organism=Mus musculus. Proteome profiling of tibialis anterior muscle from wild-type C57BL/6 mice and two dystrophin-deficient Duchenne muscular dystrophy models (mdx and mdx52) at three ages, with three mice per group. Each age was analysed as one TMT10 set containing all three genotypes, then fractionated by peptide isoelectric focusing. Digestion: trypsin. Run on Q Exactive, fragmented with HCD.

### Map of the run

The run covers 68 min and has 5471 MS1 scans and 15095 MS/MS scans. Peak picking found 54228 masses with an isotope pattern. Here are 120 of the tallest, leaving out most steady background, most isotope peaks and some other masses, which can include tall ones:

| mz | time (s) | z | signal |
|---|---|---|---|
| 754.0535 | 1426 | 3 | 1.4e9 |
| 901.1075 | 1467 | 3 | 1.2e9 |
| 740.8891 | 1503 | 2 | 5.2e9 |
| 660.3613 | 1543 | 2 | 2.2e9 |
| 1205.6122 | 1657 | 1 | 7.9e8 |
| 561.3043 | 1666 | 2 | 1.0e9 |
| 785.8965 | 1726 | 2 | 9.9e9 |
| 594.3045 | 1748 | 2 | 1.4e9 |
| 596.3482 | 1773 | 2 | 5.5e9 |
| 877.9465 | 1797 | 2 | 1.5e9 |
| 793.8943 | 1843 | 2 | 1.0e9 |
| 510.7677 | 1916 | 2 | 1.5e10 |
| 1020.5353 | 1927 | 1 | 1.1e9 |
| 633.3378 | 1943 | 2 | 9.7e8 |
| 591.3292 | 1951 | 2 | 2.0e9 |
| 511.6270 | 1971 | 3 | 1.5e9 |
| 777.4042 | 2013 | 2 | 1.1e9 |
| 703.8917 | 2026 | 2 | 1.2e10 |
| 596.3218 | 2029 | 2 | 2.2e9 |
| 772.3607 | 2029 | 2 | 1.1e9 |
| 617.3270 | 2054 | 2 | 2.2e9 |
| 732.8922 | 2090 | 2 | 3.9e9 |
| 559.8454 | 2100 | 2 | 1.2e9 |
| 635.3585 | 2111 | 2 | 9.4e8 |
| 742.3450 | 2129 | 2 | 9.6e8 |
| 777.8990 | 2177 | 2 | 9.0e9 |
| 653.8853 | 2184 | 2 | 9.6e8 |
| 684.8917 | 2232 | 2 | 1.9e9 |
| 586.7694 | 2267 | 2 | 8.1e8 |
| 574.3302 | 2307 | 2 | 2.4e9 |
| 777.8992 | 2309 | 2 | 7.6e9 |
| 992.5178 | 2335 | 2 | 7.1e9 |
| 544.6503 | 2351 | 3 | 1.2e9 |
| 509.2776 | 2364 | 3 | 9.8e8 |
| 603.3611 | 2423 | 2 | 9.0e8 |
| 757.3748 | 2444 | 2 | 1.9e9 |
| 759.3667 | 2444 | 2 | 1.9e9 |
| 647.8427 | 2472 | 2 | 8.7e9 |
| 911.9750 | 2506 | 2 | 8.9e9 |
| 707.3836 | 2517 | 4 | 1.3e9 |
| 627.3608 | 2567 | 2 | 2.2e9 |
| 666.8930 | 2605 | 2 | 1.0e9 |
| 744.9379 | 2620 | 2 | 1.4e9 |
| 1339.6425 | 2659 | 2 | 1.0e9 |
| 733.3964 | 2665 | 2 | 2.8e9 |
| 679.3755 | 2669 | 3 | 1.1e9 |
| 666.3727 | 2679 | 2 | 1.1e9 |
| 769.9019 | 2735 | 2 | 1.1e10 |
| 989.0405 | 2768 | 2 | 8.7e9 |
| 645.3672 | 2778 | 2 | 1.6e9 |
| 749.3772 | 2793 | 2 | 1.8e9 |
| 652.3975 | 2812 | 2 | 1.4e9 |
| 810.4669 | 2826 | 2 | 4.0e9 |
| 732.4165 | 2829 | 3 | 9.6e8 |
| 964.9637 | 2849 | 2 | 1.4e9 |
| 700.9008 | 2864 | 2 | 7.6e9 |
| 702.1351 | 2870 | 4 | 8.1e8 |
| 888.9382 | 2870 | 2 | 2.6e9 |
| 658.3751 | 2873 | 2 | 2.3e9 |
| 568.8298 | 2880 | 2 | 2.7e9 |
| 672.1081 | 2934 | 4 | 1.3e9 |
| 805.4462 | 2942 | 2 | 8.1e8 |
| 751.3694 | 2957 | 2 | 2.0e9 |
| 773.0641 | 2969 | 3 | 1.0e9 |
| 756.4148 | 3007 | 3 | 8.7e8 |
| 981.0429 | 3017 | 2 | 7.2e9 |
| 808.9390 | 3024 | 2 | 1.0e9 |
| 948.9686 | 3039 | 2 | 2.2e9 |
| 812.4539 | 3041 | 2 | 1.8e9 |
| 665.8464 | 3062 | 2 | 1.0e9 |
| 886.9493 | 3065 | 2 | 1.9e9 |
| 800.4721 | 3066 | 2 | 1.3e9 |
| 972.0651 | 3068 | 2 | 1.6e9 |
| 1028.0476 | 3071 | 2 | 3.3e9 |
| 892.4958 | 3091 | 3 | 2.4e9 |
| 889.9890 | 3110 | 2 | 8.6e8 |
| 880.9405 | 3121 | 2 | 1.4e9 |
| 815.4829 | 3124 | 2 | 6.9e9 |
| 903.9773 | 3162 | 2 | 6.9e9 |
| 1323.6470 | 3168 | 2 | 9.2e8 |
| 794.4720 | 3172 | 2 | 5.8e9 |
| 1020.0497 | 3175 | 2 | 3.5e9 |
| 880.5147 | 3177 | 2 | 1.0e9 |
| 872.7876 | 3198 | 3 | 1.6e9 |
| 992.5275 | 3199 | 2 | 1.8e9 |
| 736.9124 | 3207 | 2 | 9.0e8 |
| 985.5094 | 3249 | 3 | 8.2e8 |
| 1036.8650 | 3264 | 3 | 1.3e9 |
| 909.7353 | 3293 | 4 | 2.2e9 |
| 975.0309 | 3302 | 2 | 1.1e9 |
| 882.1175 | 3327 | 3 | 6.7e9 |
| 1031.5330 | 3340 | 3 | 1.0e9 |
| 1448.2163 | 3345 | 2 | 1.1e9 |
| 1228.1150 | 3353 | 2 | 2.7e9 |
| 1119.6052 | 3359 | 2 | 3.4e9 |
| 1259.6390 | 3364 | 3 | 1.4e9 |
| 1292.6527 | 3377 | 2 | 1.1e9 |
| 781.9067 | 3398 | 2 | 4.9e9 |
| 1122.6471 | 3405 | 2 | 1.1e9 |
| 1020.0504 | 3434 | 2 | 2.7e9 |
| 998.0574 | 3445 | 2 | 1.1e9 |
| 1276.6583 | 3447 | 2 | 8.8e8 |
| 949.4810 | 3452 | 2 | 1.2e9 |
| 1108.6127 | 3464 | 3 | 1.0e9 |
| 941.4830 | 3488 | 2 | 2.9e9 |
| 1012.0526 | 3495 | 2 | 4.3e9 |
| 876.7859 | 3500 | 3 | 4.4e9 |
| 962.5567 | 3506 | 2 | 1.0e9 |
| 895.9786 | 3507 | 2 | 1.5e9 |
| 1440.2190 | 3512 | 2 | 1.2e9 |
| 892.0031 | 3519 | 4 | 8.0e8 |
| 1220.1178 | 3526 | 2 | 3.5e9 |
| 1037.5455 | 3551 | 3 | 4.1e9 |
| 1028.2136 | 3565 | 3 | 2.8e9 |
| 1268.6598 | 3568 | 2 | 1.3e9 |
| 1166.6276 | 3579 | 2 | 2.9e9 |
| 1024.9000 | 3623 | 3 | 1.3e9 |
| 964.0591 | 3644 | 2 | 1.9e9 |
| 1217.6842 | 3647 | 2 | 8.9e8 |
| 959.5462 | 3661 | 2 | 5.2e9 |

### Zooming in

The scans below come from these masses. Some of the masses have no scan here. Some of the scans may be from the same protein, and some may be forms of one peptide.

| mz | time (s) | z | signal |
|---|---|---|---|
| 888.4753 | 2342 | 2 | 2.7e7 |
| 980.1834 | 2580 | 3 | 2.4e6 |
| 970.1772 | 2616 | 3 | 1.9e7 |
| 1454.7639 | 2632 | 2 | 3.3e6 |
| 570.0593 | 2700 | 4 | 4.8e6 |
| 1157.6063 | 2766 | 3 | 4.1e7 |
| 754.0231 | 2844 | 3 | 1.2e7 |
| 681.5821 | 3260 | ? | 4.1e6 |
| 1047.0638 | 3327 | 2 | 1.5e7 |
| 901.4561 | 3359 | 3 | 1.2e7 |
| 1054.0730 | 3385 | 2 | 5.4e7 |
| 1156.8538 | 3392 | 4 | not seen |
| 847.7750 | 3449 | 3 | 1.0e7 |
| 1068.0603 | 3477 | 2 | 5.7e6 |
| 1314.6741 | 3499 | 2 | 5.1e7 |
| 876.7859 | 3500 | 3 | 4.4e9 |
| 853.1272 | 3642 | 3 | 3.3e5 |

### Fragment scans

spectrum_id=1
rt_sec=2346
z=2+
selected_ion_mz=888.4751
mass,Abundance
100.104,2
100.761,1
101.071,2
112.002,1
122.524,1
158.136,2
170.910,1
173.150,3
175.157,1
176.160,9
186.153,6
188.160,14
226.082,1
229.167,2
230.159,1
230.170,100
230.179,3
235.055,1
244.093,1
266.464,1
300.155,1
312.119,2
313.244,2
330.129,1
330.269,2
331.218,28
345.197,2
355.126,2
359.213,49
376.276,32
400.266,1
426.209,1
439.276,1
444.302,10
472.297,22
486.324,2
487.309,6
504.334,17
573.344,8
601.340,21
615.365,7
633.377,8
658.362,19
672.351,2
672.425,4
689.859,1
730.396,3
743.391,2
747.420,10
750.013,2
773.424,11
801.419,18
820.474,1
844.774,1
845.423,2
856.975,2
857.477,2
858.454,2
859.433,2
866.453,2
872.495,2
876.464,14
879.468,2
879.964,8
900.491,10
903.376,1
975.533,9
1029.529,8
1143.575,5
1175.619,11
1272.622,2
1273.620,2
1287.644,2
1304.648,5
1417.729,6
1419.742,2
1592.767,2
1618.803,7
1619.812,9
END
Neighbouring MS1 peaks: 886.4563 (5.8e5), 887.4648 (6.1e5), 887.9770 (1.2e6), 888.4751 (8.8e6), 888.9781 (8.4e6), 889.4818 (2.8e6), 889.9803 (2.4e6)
Assignments:
- 376.276: y1 +K[+229.1629]
- 504.334: y2 +Q
- 633.377: y3 +E
- 747.420: y4 +N
- 876.464: y5 +E
- 975.533: y6 +V
- 1175.619: y8 +GE[+14.0157]
- 1304.648: y9 +E
- 1417.729: y10 +L
- 359.213: b1 +[+229.1629]-E
- 472.297: b2 +L
- 601.340: b3 +E
- 658.362: b4 +G
- 801.419: b5 +E[+14.0157]
- 900.491: b6 +V
- 1029.529: b7 +E
- 1143.575: b8 +N
- 1272.622: b9 +E
- 486.324: y2-18
- 487.309: y2-17
- 615.365: y3-18
- 730.396: y4-17
- 858.454: y5-18
- 859.433: y5-17
- 331.218: a1
- 444.302: a2
- 573.344: a3
- 773.424: a5
- 872.495: a6
- 879.468: precursor-18^2
- 879.964: precursor-17^2
- 226.082: int EN-18
- 244.093: int EN
- 300.155: int LEG
- 312.119: int EGE[+14.0157]-18
- 330.129: int EGE[+14.0157]
- 101.071: imm Q
- 230.170: cleaved tag
- 1273.620: b9 iso1
Top candidate: [+229.1629]-ELEGE[+14.0157]VENEQK[+229.1629] (0.90)
Protein: Myosin-1 (Myh1, Q5SX40) (or a close relative)

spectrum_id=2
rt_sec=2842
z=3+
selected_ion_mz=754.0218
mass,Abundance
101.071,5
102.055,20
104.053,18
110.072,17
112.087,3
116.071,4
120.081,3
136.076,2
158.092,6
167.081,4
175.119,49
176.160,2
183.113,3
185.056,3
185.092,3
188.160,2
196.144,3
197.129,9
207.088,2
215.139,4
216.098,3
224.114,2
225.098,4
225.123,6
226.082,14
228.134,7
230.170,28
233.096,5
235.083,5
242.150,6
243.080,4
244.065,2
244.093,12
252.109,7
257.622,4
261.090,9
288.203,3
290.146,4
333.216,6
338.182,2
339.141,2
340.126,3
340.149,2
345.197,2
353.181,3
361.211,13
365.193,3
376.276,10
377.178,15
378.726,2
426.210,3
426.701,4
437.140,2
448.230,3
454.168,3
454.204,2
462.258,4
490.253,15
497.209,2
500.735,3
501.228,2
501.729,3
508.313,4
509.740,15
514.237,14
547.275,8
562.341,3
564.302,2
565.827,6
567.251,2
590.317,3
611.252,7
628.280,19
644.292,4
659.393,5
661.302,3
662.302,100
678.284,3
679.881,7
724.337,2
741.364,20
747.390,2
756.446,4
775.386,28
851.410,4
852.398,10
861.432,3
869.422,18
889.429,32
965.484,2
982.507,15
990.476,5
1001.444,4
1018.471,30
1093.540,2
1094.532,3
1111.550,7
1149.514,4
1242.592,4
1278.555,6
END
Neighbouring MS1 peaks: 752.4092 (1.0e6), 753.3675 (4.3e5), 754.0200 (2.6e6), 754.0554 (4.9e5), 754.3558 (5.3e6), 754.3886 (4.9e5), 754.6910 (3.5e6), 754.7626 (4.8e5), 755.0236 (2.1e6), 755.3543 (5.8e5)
Assignments:
- 175.119: y1 +R
- 290.146: y2 +N[+0.9840]
- 377.178: y3 +S
- 514.237: y4 +H
- 257.622: y4^2
- 628.280: y5 +N
- 741.364: y6 +L
- 869.422: y7 +Q
- 982.507: y8 +I
- 1111.550: y9 +E
- 1242.592: y10 +M
- 361.211: b1 +[+229.1629]-M
- 490.253: b2 +E
- 547.275: b3 +G
- 662.302: b4 +D
- 775.386: b5 +L
- 889.429: b6 +N
- 1018.471: b7 +E
- 1149.514: b8 +M
- 1278.555: b9 +E
- 158.092: y1-17
- 497.209: y4-17
- 611.252: y5-17
- 724.337: y6-17
- 851.410: y7-18
- 852.398: y7-17
- 426.210: y7-18^2
- 426.701: y7-17^2
- 965.484: y8-17
- 1093.540: y9-18
- 1094.532: y9-17
- 644.292: b4-18
- 1001.444: b7-17
- 333.216: a1
- 462.258: a2
- 747.390: a5
- 861.432: a6
- 990.476: a7
- 207.088: int HS-18
- 216.098: int NE-28
- 224.114: int NH-28
- 225.098: int HS
- 226.082: int NE-18
- 228.134: int LN
- 233.096: int EM-28
- 242.150: int IQ
- 243.080: int EM-18
- 244.093: int NE
- 252.109: int NH
- 261.090: int EM
- 339.141: int NHS
- 340.126: int HSN[+0.9840]
- 365.193: int LNH
- 454.168: int NHSN[+0.9840]
- 101.071: imm Q
- 102.055: imm E
- 104.053: imm M
- 110.072: imm H
- 112.087: imm R-17
- 230.170: cleaved tag
Top candidate: [+229.1629]-MEGDLNEMEIQLNHSN[+0.9840]R (0.99)
Protein: Myosin-1 (Myh1, Q5SX40) (or a close relative)

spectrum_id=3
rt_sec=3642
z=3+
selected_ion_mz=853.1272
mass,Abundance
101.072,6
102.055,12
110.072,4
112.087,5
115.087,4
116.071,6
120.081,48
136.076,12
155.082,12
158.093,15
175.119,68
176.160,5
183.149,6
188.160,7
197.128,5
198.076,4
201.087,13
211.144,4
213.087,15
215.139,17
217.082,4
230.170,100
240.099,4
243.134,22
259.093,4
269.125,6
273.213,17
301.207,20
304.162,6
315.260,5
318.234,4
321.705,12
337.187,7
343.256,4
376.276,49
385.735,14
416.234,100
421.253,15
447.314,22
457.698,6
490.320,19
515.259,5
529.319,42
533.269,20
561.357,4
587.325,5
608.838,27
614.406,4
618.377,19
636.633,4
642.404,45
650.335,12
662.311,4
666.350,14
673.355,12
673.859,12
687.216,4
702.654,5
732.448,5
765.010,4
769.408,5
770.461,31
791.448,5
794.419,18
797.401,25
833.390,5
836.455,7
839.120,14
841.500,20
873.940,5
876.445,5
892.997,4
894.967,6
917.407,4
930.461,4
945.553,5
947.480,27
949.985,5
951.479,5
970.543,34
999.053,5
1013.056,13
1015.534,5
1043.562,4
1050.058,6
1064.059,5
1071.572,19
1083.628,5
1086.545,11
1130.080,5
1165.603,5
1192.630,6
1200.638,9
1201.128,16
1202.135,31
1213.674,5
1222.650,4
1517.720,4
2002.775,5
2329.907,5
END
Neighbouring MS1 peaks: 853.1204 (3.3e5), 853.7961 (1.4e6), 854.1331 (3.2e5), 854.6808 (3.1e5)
Assignments:
- 175.119: y1 +R
- 304.162: y2 +E
- 533.269: y4 +QT
- 662.311: y5 +E
- 876.445: y7 +TL
- 947.480: y8 +A
- 608.838: y10^2 +LR
- 673.355: y11^2 +E
- 794.419: y13^2 +IE
- 1071.572: y18^2
- 301.207: b1 +[+229.1629]-A
- 416.234: b2 +N[+0.9840]
- 529.319: b3 +L
- 642.404: b4 +L
- 770.461: b5 +Q
- 841.500: b6 +A
- 970.543: b7 +E
- 1083.628: b8 +I
- 1013.056: b16^2
- 158.093: y1-17
- 515.259: y4-18
- 930.461: y8-17
- 949.985: y16-17^2
- 273.213: a1
- 614.406: a4
- 197.128: int TL-18
- 201.087: int AE
- 215.139: int TL
- 243.134: int EI
- 259.093: int EE
- 101.072: imm Q
- 102.055: imm E
- 112.087: imm R-17
- 230.170: cleaved tag
- 673.859: y11^2 iso1
Top candidate: [+229.1629]-AN[+0.9840]LLQAEIEELRATLEQTER (0.99)
Protein: Myosin-1 (Myh1, Q5SX40) (or a close relative)

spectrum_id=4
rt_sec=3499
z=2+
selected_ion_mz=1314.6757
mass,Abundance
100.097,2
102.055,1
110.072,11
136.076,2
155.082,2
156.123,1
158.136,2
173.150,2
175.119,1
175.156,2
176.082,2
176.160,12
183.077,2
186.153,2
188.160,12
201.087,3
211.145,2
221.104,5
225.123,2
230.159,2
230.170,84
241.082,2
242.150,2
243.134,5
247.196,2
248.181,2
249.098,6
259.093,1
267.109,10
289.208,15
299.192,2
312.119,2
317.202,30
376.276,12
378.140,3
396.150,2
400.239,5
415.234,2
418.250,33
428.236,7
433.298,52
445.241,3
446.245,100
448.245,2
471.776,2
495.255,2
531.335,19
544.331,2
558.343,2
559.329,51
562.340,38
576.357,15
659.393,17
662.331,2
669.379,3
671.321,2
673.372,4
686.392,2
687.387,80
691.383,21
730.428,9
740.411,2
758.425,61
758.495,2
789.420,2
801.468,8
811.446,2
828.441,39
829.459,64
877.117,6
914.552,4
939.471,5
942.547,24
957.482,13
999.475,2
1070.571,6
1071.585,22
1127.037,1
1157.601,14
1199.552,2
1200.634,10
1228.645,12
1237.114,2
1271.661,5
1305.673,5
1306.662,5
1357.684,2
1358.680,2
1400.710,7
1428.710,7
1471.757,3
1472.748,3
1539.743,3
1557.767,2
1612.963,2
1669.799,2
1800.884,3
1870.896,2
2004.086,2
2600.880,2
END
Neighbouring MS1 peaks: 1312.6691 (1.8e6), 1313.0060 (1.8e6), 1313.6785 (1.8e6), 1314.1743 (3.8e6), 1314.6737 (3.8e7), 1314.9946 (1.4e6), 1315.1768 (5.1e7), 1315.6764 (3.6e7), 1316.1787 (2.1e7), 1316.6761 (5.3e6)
Assignments:
- 376.276: y1 +K[+229.1629]
- 433.298: y2 +G
- 562.340: y3 +E
- 691.383: y4 +E
- 828.441: y5 +H
- 957.482: y6 +E
- 1070.571: y7 +L
- 1157.601: y8 +S
- 1228.645: y9 +A
- 1357.684: y10 +E
- 1428.710: y11 +A
- 1557.767: y12 +E
- 317.202: b1 +[+229.1629]-S
- 446.245: b2 +E
- 559.329: b3 +L
- 687.387: b4 +Q
- 758.425: b5 +A
- 829.459: b6 +A
- 942.547: b7 +L
- 1071.585: b8 +E
- 1200.634: b9 +E
- 1271.661: b10 +A
- 1400.710: b11 +E
- 1471.757: b12 +A
- 1127.037: b19^2
- 544.331: y3-18
- 673.372: y4-18
- 939.471: y6-18
- 1539.743: y12-18
- 428.236: b2-18
- 669.379: b4-18
- 740.411: b5-18
- 811.446: b6-18
- 289.208: a1
- 418.250: a2
- 531.335: a3
- 659.393: a4
- 730.428: a5
- 801.468: a6
- 914.552: a7
- 1305.673: precursor-18^2
- 183.077: int EA-18
- 201.087: int EA
- 225.123: int EL-18
- 241.082: int EE-18
- 242.150: int LQ
- 243.134: int EL
- 249.098: int EH-18
- 259.093: int EE
- 267.109: int EH
- 378.140: int EHE-18
- 396.150: int EHE
- 102.055: imm E
- 110.072: imm H
- 230.170: cleaved tag
- 1358.680: y10 iso1
- 1472.748: b12 iso1
Top candidate: [+229.1629]-SELQAALEEAEASLEHEEGK[+229.1629] (0.99)
Protein: Myosin-1 (Myh1, Q5SX40)

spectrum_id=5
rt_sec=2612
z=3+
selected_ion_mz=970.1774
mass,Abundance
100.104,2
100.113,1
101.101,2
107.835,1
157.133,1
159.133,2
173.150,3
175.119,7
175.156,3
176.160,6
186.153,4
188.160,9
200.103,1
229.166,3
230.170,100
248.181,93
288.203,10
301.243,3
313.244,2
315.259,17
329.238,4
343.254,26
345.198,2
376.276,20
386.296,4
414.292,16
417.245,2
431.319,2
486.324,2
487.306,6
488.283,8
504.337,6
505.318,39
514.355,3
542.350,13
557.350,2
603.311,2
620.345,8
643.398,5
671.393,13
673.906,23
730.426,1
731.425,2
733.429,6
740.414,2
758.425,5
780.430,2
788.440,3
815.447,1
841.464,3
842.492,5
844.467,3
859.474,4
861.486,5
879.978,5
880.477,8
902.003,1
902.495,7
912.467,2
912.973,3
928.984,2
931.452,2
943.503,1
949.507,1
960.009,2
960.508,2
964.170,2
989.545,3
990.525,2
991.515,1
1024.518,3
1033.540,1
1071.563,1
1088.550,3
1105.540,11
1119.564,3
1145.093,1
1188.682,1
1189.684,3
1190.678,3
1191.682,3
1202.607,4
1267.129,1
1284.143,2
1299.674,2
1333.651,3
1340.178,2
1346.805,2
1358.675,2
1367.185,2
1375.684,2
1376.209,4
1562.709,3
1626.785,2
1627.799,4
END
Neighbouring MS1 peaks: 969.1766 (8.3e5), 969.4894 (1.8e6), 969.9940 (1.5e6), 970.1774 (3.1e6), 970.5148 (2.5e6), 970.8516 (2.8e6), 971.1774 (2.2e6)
Assignments:
- 376.276: y1 +K[+229.1629]
- 505.318: y2 +E
- 620.345: y3 +D
- 733.429: y4 +L
- 861.486: y5 +Q
- 989.545: y6 +Q
- 1346.805: y7 +K[+229.1629]
- 673.906: y7^2
- 731.425: y8^2 +D
- 788.440: y9^2 +N
- 902.495: y11^2 +VE
- 960.009: y12^2 +D
- 1119.564: y15^2 +STM
- 343.254: b1 +[+229.1629]-L
- 414.292: b2 +A
- 542.350: b3 +Q
- 671.393: b4 +E
- 758.425: b5 +S
- 859.474: b6 +T
- 1105.540: b8 +MD
- 1333.651: b10 +VE
- 1562.709: b12 +ND
- 1024.518: b14^2 +K[+229.1629]Q
- 1088.550: b15^2 +Q
- 1145.093: b16^2 +L
- 1202.607: b17^2 +D
- 1267.129: b18^2 +E
- 487.306: y2-18
- 844.467: y5-17
- 740.414: b5-18
- 841.464: b6-18
- 315.259: a1
- 386.296: a2
- 514.355: a3
- 643.398: a4
- 730.426: a5
- 964.170: precursor-18^3
- 200.103: int AQ
- 486.324: int K[+229.1629]Q
- 230.170: cleaved tag
- 960.508: y12^2 iso1
Top candidate: [+229.1629]-LAQESTMDVENDK[+229.1629]QQLDEK[+229.1629] (0.99)
Protein: Myosin-1 (Myh1, Q5SX40)

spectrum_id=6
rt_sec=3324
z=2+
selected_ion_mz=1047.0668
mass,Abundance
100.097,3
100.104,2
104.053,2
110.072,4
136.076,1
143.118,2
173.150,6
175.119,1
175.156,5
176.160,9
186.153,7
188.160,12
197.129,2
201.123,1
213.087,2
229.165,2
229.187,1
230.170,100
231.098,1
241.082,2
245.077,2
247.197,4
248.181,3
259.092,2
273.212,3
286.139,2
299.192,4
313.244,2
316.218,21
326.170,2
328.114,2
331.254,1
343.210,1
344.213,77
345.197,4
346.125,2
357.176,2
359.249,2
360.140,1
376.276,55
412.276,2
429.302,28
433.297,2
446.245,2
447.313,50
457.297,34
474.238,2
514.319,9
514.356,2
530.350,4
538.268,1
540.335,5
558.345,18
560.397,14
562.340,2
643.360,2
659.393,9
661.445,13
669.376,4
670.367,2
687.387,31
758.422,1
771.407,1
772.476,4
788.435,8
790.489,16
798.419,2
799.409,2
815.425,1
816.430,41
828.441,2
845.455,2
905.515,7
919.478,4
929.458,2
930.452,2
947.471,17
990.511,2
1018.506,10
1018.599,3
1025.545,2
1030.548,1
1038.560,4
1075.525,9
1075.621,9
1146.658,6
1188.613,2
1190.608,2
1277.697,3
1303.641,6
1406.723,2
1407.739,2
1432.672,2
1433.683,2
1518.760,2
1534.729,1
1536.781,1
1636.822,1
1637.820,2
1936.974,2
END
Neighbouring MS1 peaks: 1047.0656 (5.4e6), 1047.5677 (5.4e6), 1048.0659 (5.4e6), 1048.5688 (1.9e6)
Assignments:
- 376.276: y1 +K[+229.1629]
- 447.313: y2 +A
- 560.397: y3 +I
- 661.445: y4 +T
- 790.489: y5 +E
- 905.515: y6 +D
- 1018.599: y7 +L
- 1075.621: y8 +G
- 1146.658: y9 +A
- 1277.697: y10 +M
- 1636.822: y13 +TEE
- 344.213: b1 +[+229.1629]-N
- 457.297: b2 +L
- 558.345: b3 +T
- 687.387: b4 +E
- 816.430: b5 +E
- 947.471: b6 +M
- 1018.506: b7 +A
- 1075.525: b8 +G
- 1188.613: b9 +L
- 1303.641: b10 +D
- 1432.672: b11 +E
- 359.249: y1-17
- 772.476: y5-18
- 1518.760: y12-17
- 540.335: b3-18
- 669.376: b4-18
- 670.367: b4-17
- 798.419: b5-18
- 799.409: b5-17
- 929.458: b6-18
- 930.452: b6-17
- 316.218: a1
- 429.302: a2
- 530.350: a3
- 659.393: a4
- 788.435: a5
- 919.478: a6
- 990.511: a7
- 1038.560: precursor-17^2
- 213.087: int TE-18
- 231.098: int TE
- 241.082: int EE-18
- 245.077: int DE
- 259.092: int EE
- 286.139: int GLD
- 328.114: int DET-18
- 346.125: int DET
- 357.176: int AGLD
- 360.140: int TEE
- 104.053: imm M
- 230.170: cleaved tag
- 1433.683: b11 iso1
- 1637.820: y13 iso1
Top candidate: [+229.1629]-NLTEEMAGLDETIAK[+229.1629] (0.99)
Protein: Myosin-1 (Myh1, Q5SX40) (or a close relative)

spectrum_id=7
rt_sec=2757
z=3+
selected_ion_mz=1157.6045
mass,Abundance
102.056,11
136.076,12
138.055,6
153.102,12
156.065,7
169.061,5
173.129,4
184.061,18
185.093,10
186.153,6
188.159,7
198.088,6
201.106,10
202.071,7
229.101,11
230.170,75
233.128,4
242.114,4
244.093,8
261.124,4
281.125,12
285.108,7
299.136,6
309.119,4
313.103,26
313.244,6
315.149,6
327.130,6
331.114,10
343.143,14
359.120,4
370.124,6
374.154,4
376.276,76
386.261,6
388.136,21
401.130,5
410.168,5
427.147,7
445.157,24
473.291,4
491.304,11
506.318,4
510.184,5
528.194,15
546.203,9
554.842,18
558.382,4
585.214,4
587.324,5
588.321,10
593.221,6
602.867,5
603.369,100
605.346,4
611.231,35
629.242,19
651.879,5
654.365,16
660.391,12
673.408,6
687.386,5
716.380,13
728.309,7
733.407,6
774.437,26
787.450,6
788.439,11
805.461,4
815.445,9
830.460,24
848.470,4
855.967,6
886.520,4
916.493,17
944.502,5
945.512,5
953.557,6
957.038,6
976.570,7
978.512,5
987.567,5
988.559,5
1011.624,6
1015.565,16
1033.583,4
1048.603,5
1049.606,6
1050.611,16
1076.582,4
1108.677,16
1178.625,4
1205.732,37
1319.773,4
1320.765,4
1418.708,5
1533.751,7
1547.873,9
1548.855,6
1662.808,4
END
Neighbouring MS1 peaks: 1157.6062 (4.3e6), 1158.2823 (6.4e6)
Assignments:
- 376.276: y1 +K[+229.1629]
- 491.304: y2 +D
- 654.365: y3 +Y
- 1011.624: y4 +K[+229.1629]
- 506.318: y4^2
- 1108.677: y5 +P
- 554.842: y5^2
- 1205.732: y6 +P
- 603.369: y6^2
- 1319.773: y7 +N
- 660.391: y7^2
- 1547.873: y9 +PM
- 774.437: y9^2
- 855.967: y10^2 +Y
- 1533.751: b12
- 473.291: y2-18
- 651.879: y7-17^2
- 244.093: int EGG
- 343.143: int PMN
- 359.120: int DDQ
- 733.407: int PK[+229.1629]YD
- 830.460: int PPK[+229.1629]YD
- 102.056: imm E
- 136.076: imm Y
- 230.170: cleaved tag
Top candidate: [+229.1629]-TEGGTTVTVK[+100.0160]DDQVYPMNPPK[+229.1629]YDK[+229.1629] (0.40)
Protein: Myosin-1 (Myh1, Q5SX40), if the peptide is right

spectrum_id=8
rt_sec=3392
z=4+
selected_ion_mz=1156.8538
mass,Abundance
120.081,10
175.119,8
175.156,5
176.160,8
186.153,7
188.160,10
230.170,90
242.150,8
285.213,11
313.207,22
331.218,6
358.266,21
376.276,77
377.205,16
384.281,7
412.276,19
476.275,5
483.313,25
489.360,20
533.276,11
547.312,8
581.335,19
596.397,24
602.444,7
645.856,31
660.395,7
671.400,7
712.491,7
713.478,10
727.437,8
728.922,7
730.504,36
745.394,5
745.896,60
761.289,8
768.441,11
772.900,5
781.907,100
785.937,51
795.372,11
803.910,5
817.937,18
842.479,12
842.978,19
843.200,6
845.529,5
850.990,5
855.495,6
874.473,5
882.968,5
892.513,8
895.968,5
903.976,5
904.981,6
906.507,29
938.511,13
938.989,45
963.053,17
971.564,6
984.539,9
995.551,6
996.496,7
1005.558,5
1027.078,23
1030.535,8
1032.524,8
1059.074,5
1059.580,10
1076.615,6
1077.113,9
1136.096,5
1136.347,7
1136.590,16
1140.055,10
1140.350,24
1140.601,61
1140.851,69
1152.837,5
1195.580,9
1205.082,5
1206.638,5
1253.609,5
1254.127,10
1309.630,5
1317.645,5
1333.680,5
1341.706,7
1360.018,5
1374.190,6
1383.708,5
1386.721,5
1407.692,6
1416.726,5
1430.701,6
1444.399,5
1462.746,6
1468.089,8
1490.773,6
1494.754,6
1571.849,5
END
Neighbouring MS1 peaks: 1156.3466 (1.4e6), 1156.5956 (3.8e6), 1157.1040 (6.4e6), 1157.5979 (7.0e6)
Assignments:
- 376.276: y1 +K[+229.1629]
- 489.360: y2 +I
- 602.444: y3 +L
- 730.504: y4 +Q
- 845.529: y5 +D
- 1005.558: y6 +C[+57.0215]
- 581.335: y7^2 +R
- 645.856: y8^2 +E
- 1490.773: y10 +AE
- 745.896: y10^2
- 938.989: y14^2
- 996.496: y15^2 +D
- 1140.055: y18^2 +SEA
- 1253.609: y20^2 +VQ
- 1317.645: y21^2 +Q
- 1374.190: y22^2 +L
- 1494.754: y24^2 +LQ
- 377.205: b1 +[+229.1629]-M[+15.9949]
- 476.275: b2 +V
- 547.312: b3 +A
- 660.395: b4 +L
- 817.937: b10^2
- 874.473: b11^2 +L
- 938.511: b12^2 +Q
- 1059.074: b14^2 +LQ
- 358.266: y1-18
- 712.491: y4-18
- 713.478: y4-17
- 1195.580: y19-17^2
- 412.276: b2-64
- 483.313: b3-64
- 596.397: b4-64
- 727.437: b5-64
- 855.495: b6-64
- 984.539: b7-64
- 1030.535: b7-18
- 1140.350: precursor-64^4
- 230.170: cleaved tag
- 1059.580: b14^2 iso1
- 1140.601: precursor-64^4 iso1
- 1140.851: precursor-64^4 iso2
Top candidate: [+229.1629]-M[+15.9949]VALMQEK[+229.1629]NDLQLQVQSEADSLADAEERC[+57.0215]DQLIK[+229.1629] with an M+2 precursor (0.99)
Protein: Myosin-1 (Myh1, Q5SX40)

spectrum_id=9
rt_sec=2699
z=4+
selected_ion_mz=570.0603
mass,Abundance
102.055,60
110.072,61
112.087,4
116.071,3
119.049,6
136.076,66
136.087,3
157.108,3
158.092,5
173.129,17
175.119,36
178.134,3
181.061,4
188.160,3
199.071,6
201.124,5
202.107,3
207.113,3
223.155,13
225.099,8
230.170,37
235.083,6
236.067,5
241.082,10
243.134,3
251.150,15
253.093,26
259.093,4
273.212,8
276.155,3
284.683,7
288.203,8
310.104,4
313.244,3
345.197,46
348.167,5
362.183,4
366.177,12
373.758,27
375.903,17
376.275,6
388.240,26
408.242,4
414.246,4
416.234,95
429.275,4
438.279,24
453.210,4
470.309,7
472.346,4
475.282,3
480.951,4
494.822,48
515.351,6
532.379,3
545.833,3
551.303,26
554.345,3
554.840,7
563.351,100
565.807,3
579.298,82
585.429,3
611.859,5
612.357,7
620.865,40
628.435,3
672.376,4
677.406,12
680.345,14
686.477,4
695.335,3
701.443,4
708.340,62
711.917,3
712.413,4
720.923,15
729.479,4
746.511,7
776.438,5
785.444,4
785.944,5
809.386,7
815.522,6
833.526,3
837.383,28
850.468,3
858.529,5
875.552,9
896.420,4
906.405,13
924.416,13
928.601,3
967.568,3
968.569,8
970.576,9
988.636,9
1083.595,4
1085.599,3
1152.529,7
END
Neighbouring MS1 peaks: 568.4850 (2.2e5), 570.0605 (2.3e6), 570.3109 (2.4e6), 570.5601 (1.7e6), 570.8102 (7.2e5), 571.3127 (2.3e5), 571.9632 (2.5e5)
Assignments:
- 175.119: y1 +R
- 532.379: y2 +K[+229.1629]
- 746.511: y4 +TL
- 373.758: y4^2
- 875.552: y5 +E
- 438.279: y5^2
- 988.636: y6 +L
- 494.822: y6^2
- 563.351: y7^2 +H
- 375.903: y7^3
- 620.865: y8^2 +D
- 414.246: y8^3
- 677.406: y9^2 +L
- 720.923: y10^2 +S
- 480.951: y10^3
- 785.444: y11^2 +E
- 345.197: b1 +[+229.1629]-N[+0.9840]
- 416.234: b2 +A
- 579.298: b3 +Y
- 708.340: b4 +E
- 837.383: b5 +E
- 924.416: b6 +S
- 1152.529: b8 +LD
- 157.108: y1-18
- 158.092: y1-17
- 515.351: y2-17
- 628.435: y3-17
- 729.479: y4-17
- 858.529: y5-17
- 429.275: y5-18^2
- 554.345: y7-18^2
- 554.840: y7-17^2
- 611.859: y8-18^2
- 612.357: y8-17^2
- 711.917: y10-18^2
- 712.413: y10-17^2
- 776.438: y11-18^2
- 906.405: b6-18
- 388.240: a2
- 551.303: a3
- 680.345: a4
- 809.386: a5
- 896.420: a6
- 565.807: precursor-17^4
- 173.129: int SL-28
- 201.124: int SL
- 223.155: int HL-28
- 225.099: int DH-28
- 241.082: int EE-18
- 243.134: int LE
- 251.150: int HL
- 253.093: int DH
- 259.093: int EE
- 366.177: int LDH
- 453.210: int SLDH
- 701.443: int ETLK[+229.1629]
- 102.055: imm E
- 110.072: imm H
- 112.087: imm R-17
- 136.076: imm Y
- 230.170: cleaved tag
- 785.944: y11^2 iso1
Top candidate: [+229.1629]-N[+0.9840]AYEESLDHLETLK[+229.1629]R (0.99)
Protein: Myosin-1 (Myh1, Q5SX40)

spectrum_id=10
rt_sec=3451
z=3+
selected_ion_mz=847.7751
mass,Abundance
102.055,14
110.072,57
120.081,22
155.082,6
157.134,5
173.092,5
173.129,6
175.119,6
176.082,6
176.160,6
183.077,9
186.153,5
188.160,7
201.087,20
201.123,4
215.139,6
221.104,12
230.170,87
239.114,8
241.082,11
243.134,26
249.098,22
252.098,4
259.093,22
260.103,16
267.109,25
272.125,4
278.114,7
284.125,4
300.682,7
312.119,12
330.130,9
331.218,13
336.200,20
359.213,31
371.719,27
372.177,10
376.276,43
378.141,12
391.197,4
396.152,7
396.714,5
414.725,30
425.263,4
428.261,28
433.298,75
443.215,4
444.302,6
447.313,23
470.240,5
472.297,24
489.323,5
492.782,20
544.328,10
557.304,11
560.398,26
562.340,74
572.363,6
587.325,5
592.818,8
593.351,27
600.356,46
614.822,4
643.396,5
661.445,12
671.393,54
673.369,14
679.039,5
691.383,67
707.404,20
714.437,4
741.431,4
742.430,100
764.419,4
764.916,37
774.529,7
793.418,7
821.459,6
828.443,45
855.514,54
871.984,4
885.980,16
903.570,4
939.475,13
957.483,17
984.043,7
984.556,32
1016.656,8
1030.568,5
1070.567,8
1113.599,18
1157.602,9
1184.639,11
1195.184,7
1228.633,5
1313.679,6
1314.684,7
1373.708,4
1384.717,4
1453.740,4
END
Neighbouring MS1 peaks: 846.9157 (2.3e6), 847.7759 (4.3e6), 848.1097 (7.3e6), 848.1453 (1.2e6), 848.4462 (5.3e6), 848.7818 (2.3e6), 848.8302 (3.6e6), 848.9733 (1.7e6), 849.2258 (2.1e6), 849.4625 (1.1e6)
Assignments:
- 376.276: y1 +K[+229.1629]
- 433.298: y2 +G
- 562.340: y3 +E
- 691.383: y4 +E
- 828.443: y5 +H
- 414.725: y5^2
- 957.483: y6 +E
- 1070.567: y7 +L
- 1157.602: y8 +S
- 1228.633: y9 +A
- 614.822: y9^2
- 359.213: b1 +[+229.1629]-E
- 472.297: b2 +L
- 600.356: b3 +Q
- 671.393: b4 +A
- 742.430: b5 +A
- 855.514: b6 +L
- 984.556: b7 +E
- 1113.599: b8 +E
- 1184.639: b9 +A
- 1313.679: b10 +E
- 1384.717: b11 +A
- 544.328: y3-18
- 673.369: y4-18
- 939.475: y6-18
- 470.240: y6-18^2
- 1453.740: b12-18
- 331.218: a1
- 444.302: a2
- 572.363: a3
- 643.396: a4
- 714.437: a5
- 173.092: int EA-28
- 173.129: int SL-28
- 183.077: int EA-18
- 201.087: int EA
- 201.123: int SL
- 215.139: int LE-28
- 239.114: int EH-28
- 241.082: int EE-18
- 243.134: int LE
- 249.098: int EH-18
- 259.093: int EE
- 267.109: int EH
- 272.125: int AEA
- 312.119: int EEA-18
- 330.130: int EEA
- 372.177: int LEE
- 378.141: int EHE-18
- 396.152: int EHE
- 443.215: int ALEE
- 102.055: imm E
- 110.072: imm H
- 230.170: cleaved tag
- 1314.684: b10 iso1
Top candidate: [+229.1629]-ELQAALEEAEASLEHEEGK[+229.1629] (0.50); [+229.1629]-EIQAALEEAEASLEHEEGK[+229.1629] (0.50)
Protein: Myosin-1 (Myh1, Q5SX40) (or a close relative)

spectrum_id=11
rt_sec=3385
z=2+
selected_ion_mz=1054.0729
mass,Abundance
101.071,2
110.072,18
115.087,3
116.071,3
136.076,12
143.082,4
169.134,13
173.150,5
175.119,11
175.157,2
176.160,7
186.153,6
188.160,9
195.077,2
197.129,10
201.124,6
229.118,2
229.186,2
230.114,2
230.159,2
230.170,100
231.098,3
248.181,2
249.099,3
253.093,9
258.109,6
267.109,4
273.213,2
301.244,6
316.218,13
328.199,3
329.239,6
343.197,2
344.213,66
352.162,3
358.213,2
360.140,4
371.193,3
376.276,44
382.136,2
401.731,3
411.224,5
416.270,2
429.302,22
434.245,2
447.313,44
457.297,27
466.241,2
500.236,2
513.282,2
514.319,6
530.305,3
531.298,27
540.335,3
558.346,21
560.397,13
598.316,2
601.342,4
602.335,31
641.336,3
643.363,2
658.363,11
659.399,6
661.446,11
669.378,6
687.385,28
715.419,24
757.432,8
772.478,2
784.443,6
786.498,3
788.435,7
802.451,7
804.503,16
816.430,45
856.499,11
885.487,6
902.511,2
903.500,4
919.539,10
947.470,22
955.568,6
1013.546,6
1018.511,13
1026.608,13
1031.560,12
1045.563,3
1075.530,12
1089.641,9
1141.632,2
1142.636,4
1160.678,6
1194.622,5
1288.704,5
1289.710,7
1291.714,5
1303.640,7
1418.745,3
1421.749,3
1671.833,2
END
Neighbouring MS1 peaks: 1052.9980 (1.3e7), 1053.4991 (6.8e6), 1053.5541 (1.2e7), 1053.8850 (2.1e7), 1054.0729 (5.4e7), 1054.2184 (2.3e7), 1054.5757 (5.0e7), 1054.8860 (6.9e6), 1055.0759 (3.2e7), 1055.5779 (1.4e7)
Compared with scan 6, the neutral mass is about 14.01 Da heavier. Recurring here: scan 6's b6, b7, b8, b10, y1, y2, y3 and y4. Shifted by that mass: that scan's y5 to 804.503, y6 to 919.539, y8 to 1089.641, y9 to 1160.678, y10 to 1291.714.
Assignments:
- 376.276: y1 +K[+229.1629]
- 447.313: y2 +A
- 560.397: y3 +I
- 661.446: y4 +T
- 804.503: y5 +E[+14.0157]
- 919.539: y6 +D
- 1089.641: y8 +GL
- 1160.678: y9 +A
- 1291.714: y10 +M
- 344.213: b1 +[+229.1629]-N
- 457.297: b2 +L
- 558.346: b3 +T
- 687.385: b4 +E
- 816.430: b5 +E
- 947.470: b6 +M
- 1018.511: b7 +A
- 1075.530: b8 +G
- 1303.640: b10 +LD
- 786.498: y5-18
- 902.511: y6-17
- 540.335: b3-18
- 669.378: b4-18
- 316.218: a1
- 429.302: a2
- 788.435: a5
- 1045.563: precursor-17^2
- 201.124: int LD-28
- 229.118: int LD
- 231.098: int TE
- 360.140: int TEE
- 230.170: cleaved tag
Top candidate: [+229.1629]-NLTEEMAGLDE[+14.0157]TIAK[+229.1629] (0.90)
Protein: Myosin-1 (Myh1, Q5SX40) (or a close relative)

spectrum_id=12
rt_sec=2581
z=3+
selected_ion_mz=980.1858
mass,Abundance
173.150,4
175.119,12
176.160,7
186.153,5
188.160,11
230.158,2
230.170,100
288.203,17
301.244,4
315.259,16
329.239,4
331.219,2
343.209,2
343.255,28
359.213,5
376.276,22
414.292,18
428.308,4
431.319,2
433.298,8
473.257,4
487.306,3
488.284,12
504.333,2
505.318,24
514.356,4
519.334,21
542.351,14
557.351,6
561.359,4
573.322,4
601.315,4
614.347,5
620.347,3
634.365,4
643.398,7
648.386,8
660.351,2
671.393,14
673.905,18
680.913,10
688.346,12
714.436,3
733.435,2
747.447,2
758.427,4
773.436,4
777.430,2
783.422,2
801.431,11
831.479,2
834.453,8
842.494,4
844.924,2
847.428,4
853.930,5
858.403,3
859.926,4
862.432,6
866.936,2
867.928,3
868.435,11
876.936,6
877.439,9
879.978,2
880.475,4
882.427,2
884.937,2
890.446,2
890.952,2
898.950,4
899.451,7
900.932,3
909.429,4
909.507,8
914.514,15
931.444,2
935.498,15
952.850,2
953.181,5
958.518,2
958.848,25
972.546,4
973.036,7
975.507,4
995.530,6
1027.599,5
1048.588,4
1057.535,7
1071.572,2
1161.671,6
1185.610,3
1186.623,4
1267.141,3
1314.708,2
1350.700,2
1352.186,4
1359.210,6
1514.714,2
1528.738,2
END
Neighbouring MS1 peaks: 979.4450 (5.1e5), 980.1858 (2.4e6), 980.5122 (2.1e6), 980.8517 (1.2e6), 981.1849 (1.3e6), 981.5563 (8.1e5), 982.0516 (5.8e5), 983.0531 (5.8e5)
Assignments: none
Top candidate: unidentified

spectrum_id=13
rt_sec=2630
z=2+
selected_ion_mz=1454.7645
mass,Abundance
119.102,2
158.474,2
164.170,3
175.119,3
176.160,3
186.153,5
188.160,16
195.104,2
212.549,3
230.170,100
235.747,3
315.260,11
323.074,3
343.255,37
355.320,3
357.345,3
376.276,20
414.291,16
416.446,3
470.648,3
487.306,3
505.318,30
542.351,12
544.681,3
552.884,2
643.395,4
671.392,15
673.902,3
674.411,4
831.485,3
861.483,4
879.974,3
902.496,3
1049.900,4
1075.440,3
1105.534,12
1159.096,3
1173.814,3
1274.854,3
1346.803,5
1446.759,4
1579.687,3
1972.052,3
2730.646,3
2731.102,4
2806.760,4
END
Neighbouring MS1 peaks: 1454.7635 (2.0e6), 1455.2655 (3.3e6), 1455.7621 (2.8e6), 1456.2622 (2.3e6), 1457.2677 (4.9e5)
Same neutral mass as scan 5, in a different charge state and at about the same time. The peaks in common include scan 5's b3, b4, b8, y1, y2, y5, y7 and y11^2.
Assignments:
- 376.276: y1 +K[+229.1629]
- 505.318: y2 +E
- 861.483: y5 +QLD
- 1346.803: y7 +K[+229.1629]Q
- 902.496: y11^2
- 343.255: b1 +[+229.1629]-L
- 414.291: b2 +A
- 542.351: b3 +Q
- 671.392: b4 +E
- 1105.534: b8
- 487.306: y2-18
- 315.260: a1
- 643.395: a4
- 230.170: cleaved tag
Top candidate: [+229.1629]-LAQESTMDVENDK[+229.1629]QQLDEK[+229.1629] (0.99)
Protein: Myosin-1 (Myh1, Q5SX40)

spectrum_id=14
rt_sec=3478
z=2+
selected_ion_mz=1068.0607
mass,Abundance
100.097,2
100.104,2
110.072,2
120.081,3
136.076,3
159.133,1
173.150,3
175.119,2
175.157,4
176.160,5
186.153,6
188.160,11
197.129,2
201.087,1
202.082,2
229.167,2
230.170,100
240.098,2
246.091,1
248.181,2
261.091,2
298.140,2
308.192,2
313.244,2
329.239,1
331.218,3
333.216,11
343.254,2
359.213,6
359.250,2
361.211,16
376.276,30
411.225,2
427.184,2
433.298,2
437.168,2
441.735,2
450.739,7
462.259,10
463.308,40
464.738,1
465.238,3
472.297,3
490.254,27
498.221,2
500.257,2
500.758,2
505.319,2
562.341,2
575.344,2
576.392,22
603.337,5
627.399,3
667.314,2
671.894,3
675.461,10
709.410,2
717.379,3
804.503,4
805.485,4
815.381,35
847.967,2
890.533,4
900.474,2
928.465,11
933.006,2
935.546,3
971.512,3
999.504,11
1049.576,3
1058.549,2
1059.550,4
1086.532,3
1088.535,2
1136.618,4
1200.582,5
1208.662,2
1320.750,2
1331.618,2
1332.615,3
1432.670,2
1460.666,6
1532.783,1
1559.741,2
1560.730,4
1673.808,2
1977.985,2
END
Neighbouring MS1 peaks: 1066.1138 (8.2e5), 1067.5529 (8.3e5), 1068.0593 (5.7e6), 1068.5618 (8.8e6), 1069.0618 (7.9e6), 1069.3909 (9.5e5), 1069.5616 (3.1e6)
Assignments:
- 376.276: y1 +K[+229.1629]
- 463.308: y2 +S
- 576.392: y3 +I
- 675.461: y4 +V
- 804.503: y5 +E
- 935.546: y6 +M
- 1136.618: y8 +SN
- 1320.750: y10 +LA
- 1532.783: y12 +D[-18.0106]D
- 361.211: b1 +[+229.1629]-M
- 490.254: b2 +E
- 603.337: b3 +I
- 815.381: b5 +D[-18.0106]D
- 928.465: b6 +L
- 999.504: b7 +A
- 1086.532: b8 +S
- 1200.582: b9 +N
- 1331.618: b10 +M
- 1460.666: b11 +E
- 1559.741: b12 +V
- 359.250: y1-17
- 333.216: a1
- 462.259: a2
- 575.344: a3
- 900.474: a6
- 971.512: a7
- 1432.670: a11
- 1059.550: precursor-17^2
- 202.082: int SN
- 246.091: int NM
- 261.091: int ME
- 230.170: cleaved tag
- 1332.615: b10 iso1
Top candidate: [+229.1629]-MEID[-18.0106]DLASNMEVISK[+229.1629] (0.45); [+229.1629]-MEIDD[-18.0106]LASNMEVISK[+229.1629] (0.45)
Protein: Myosin-1 (Myh1, Q5SX40)

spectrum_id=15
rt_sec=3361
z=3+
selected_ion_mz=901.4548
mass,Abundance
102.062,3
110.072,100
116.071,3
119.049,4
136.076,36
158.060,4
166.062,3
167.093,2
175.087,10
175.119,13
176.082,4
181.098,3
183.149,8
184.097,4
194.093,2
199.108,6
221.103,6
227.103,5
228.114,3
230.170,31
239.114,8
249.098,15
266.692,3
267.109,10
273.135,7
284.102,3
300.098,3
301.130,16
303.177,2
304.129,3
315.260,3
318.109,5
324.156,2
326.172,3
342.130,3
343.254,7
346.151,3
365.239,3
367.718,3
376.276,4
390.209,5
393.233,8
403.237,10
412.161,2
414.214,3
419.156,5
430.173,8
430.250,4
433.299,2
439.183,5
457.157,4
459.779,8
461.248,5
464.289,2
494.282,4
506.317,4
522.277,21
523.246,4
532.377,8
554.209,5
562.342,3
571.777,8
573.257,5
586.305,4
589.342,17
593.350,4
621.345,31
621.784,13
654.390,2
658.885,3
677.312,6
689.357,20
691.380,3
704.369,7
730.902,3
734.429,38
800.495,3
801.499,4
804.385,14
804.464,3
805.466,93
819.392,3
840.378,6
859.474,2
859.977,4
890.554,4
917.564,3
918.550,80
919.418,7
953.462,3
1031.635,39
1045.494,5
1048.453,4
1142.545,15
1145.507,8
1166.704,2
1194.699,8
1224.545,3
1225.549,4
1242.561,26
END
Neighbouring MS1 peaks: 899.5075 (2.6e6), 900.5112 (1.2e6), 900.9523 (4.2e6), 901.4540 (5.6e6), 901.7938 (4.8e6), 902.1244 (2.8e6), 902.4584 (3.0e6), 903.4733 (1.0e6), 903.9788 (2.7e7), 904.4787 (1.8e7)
Assignments:
- 175.119: y1 +R
- 303.177: y2 +Q
- 390.209: y3 +S
- 461.248: y4 +A
- 689.357: y5 +K[+100.0160]
- 804.385: y6 +D
- 919.418: y7 +D
- 1048.453: y8 +E
- 1145.507: y9 +P
- 573.257: y9^2
- 1242.561: y10 +P
- 621.784: y10^2
- 393.233: b1 +[+229.1629]-Y
- 522.277: b2 +E
- 621.345: b3 +V
- 734.429: b4 +L
- 805.466: b5 +A
- 918.550: b6 +L
- 1031.635: b7 +L
- 1194.699: b8 +Y
- 730.902: b10^2 +HE
- 1224.545: y10-18
- 365.239: a1
- 494.282: a2
- 593.350: a3
- 890.554: a6
- 1166.704: a8
- 199.108: int EP-28
- 227.103: int EP
- 239.114: int HE-28
- 249.098: int HE-18
- 267.109: int HE
- 273.135: int YH-28
- 301.130: int YH
- 324.156: int EPP
- 342.130: int PED
- 412.161: int YHE-18
- 414.214: int LYH
- 430.173: int YHE
- 439.183: int PPED
- 457.157: int PEDD
- 554.209: int PPEDD
- 110.072: imm H
- 136.076: imm Y
- 230.170: cleaved tag
- 1225.549: y10-18 iso1
Top candidate: [+229.1629]-YEVLALLYHEPPEDDK[+100.0160]ASQR (0.90)
Protein: Calsequestrin-1 (Casq1, O09165)

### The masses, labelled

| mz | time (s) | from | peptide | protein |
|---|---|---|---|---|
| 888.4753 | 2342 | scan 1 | [+229.1629]-ELEGE[+14.0157]VENEQK[+229.1629] | Myh1 (or a close relative) |
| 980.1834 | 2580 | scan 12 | unknown | - |
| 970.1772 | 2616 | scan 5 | [+229.1629]-LAQESTMDVENDK[+229.1629]QQLDEK[+229.1629] | Myh1 |
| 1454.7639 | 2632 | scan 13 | [+229.1629]-LAQESTMDVENDK[+229.1629]QQLDEK[+229.1629] | Myh1 |
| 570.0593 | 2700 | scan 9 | [+229.1629]-N[+0.9840]AYEESLDHLETLK[+229.1629]R | Myh1 |
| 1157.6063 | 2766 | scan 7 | [+229.1629]-TEGGTTVTVK[+100.0160]DDQVYPMNPPK[+229.1629]YDK[+229.1629] (only a guess) | Myh1, if the peptide is right |
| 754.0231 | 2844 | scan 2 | [+229.1629]-MEGDLNEMEIQLNHSN[+0.9840]R | Myh1 (or a close relative) |
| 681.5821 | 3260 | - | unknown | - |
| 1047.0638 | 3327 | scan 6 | [+229.1629]-NLTEEMAGLDETIAK[+229.1629] | Myh1 (or a close relative) |
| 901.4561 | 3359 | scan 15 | [+229.1629]-YEVLALLYHEPPEDDK[+100.0160]ASQR | Casq1 |
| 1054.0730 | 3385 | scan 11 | [+229.1629]-NLTEEMAGLDE[+14.0157]TIAK[+229.1629] | Myh1 (or a close relative) |
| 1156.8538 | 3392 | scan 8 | [+229.1629]-M[+15.9949]VALMQEK[+229.1629]NDLQLQVQSEADSLADAEERC[+57.0215]DQLIK[+229.1629] with an M+2 precursor | Myh1 |
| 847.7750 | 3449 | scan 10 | [+229.1629]-ELQAALEEAEASLEHEEGK[+229.1629] (I or L uncertain) | Myh1 (or a close relative) |
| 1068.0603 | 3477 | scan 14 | [+229.1629]-MEID[-18.0106]DLASNMEVISK[+229.1629] (site uncertain) | Myh1 |
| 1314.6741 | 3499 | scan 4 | [+229.1629]-SELQAALEEAEASLEHEEGK[+229.1629] | Myh1 |
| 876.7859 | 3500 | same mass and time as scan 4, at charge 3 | [+229.1629]-SELQAALEEAEASLEHEEGK[+229.1629] | Myh1 |
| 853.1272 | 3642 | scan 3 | [+229.1629]-AN[+0.9840]LLQAEIEELRATLEQTER | Myh1 (or a close relative) |

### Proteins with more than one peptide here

- Scans 1, 2, 3, 4, 5, 6, 8, 9, 10, 11, 13 and 14: 10 peptides of Myosin-1 (Myh1, Q5SX40). These scans cover residues 884-917, 984-998, 1068-1086, 1233-1247, 1493-1507, 1545-1564, 1625-1641, 1685-1704 and 1828-1838 of its 1942 residues. 5 of the peptides could also come from a close relative. Scan 7 may belong here too.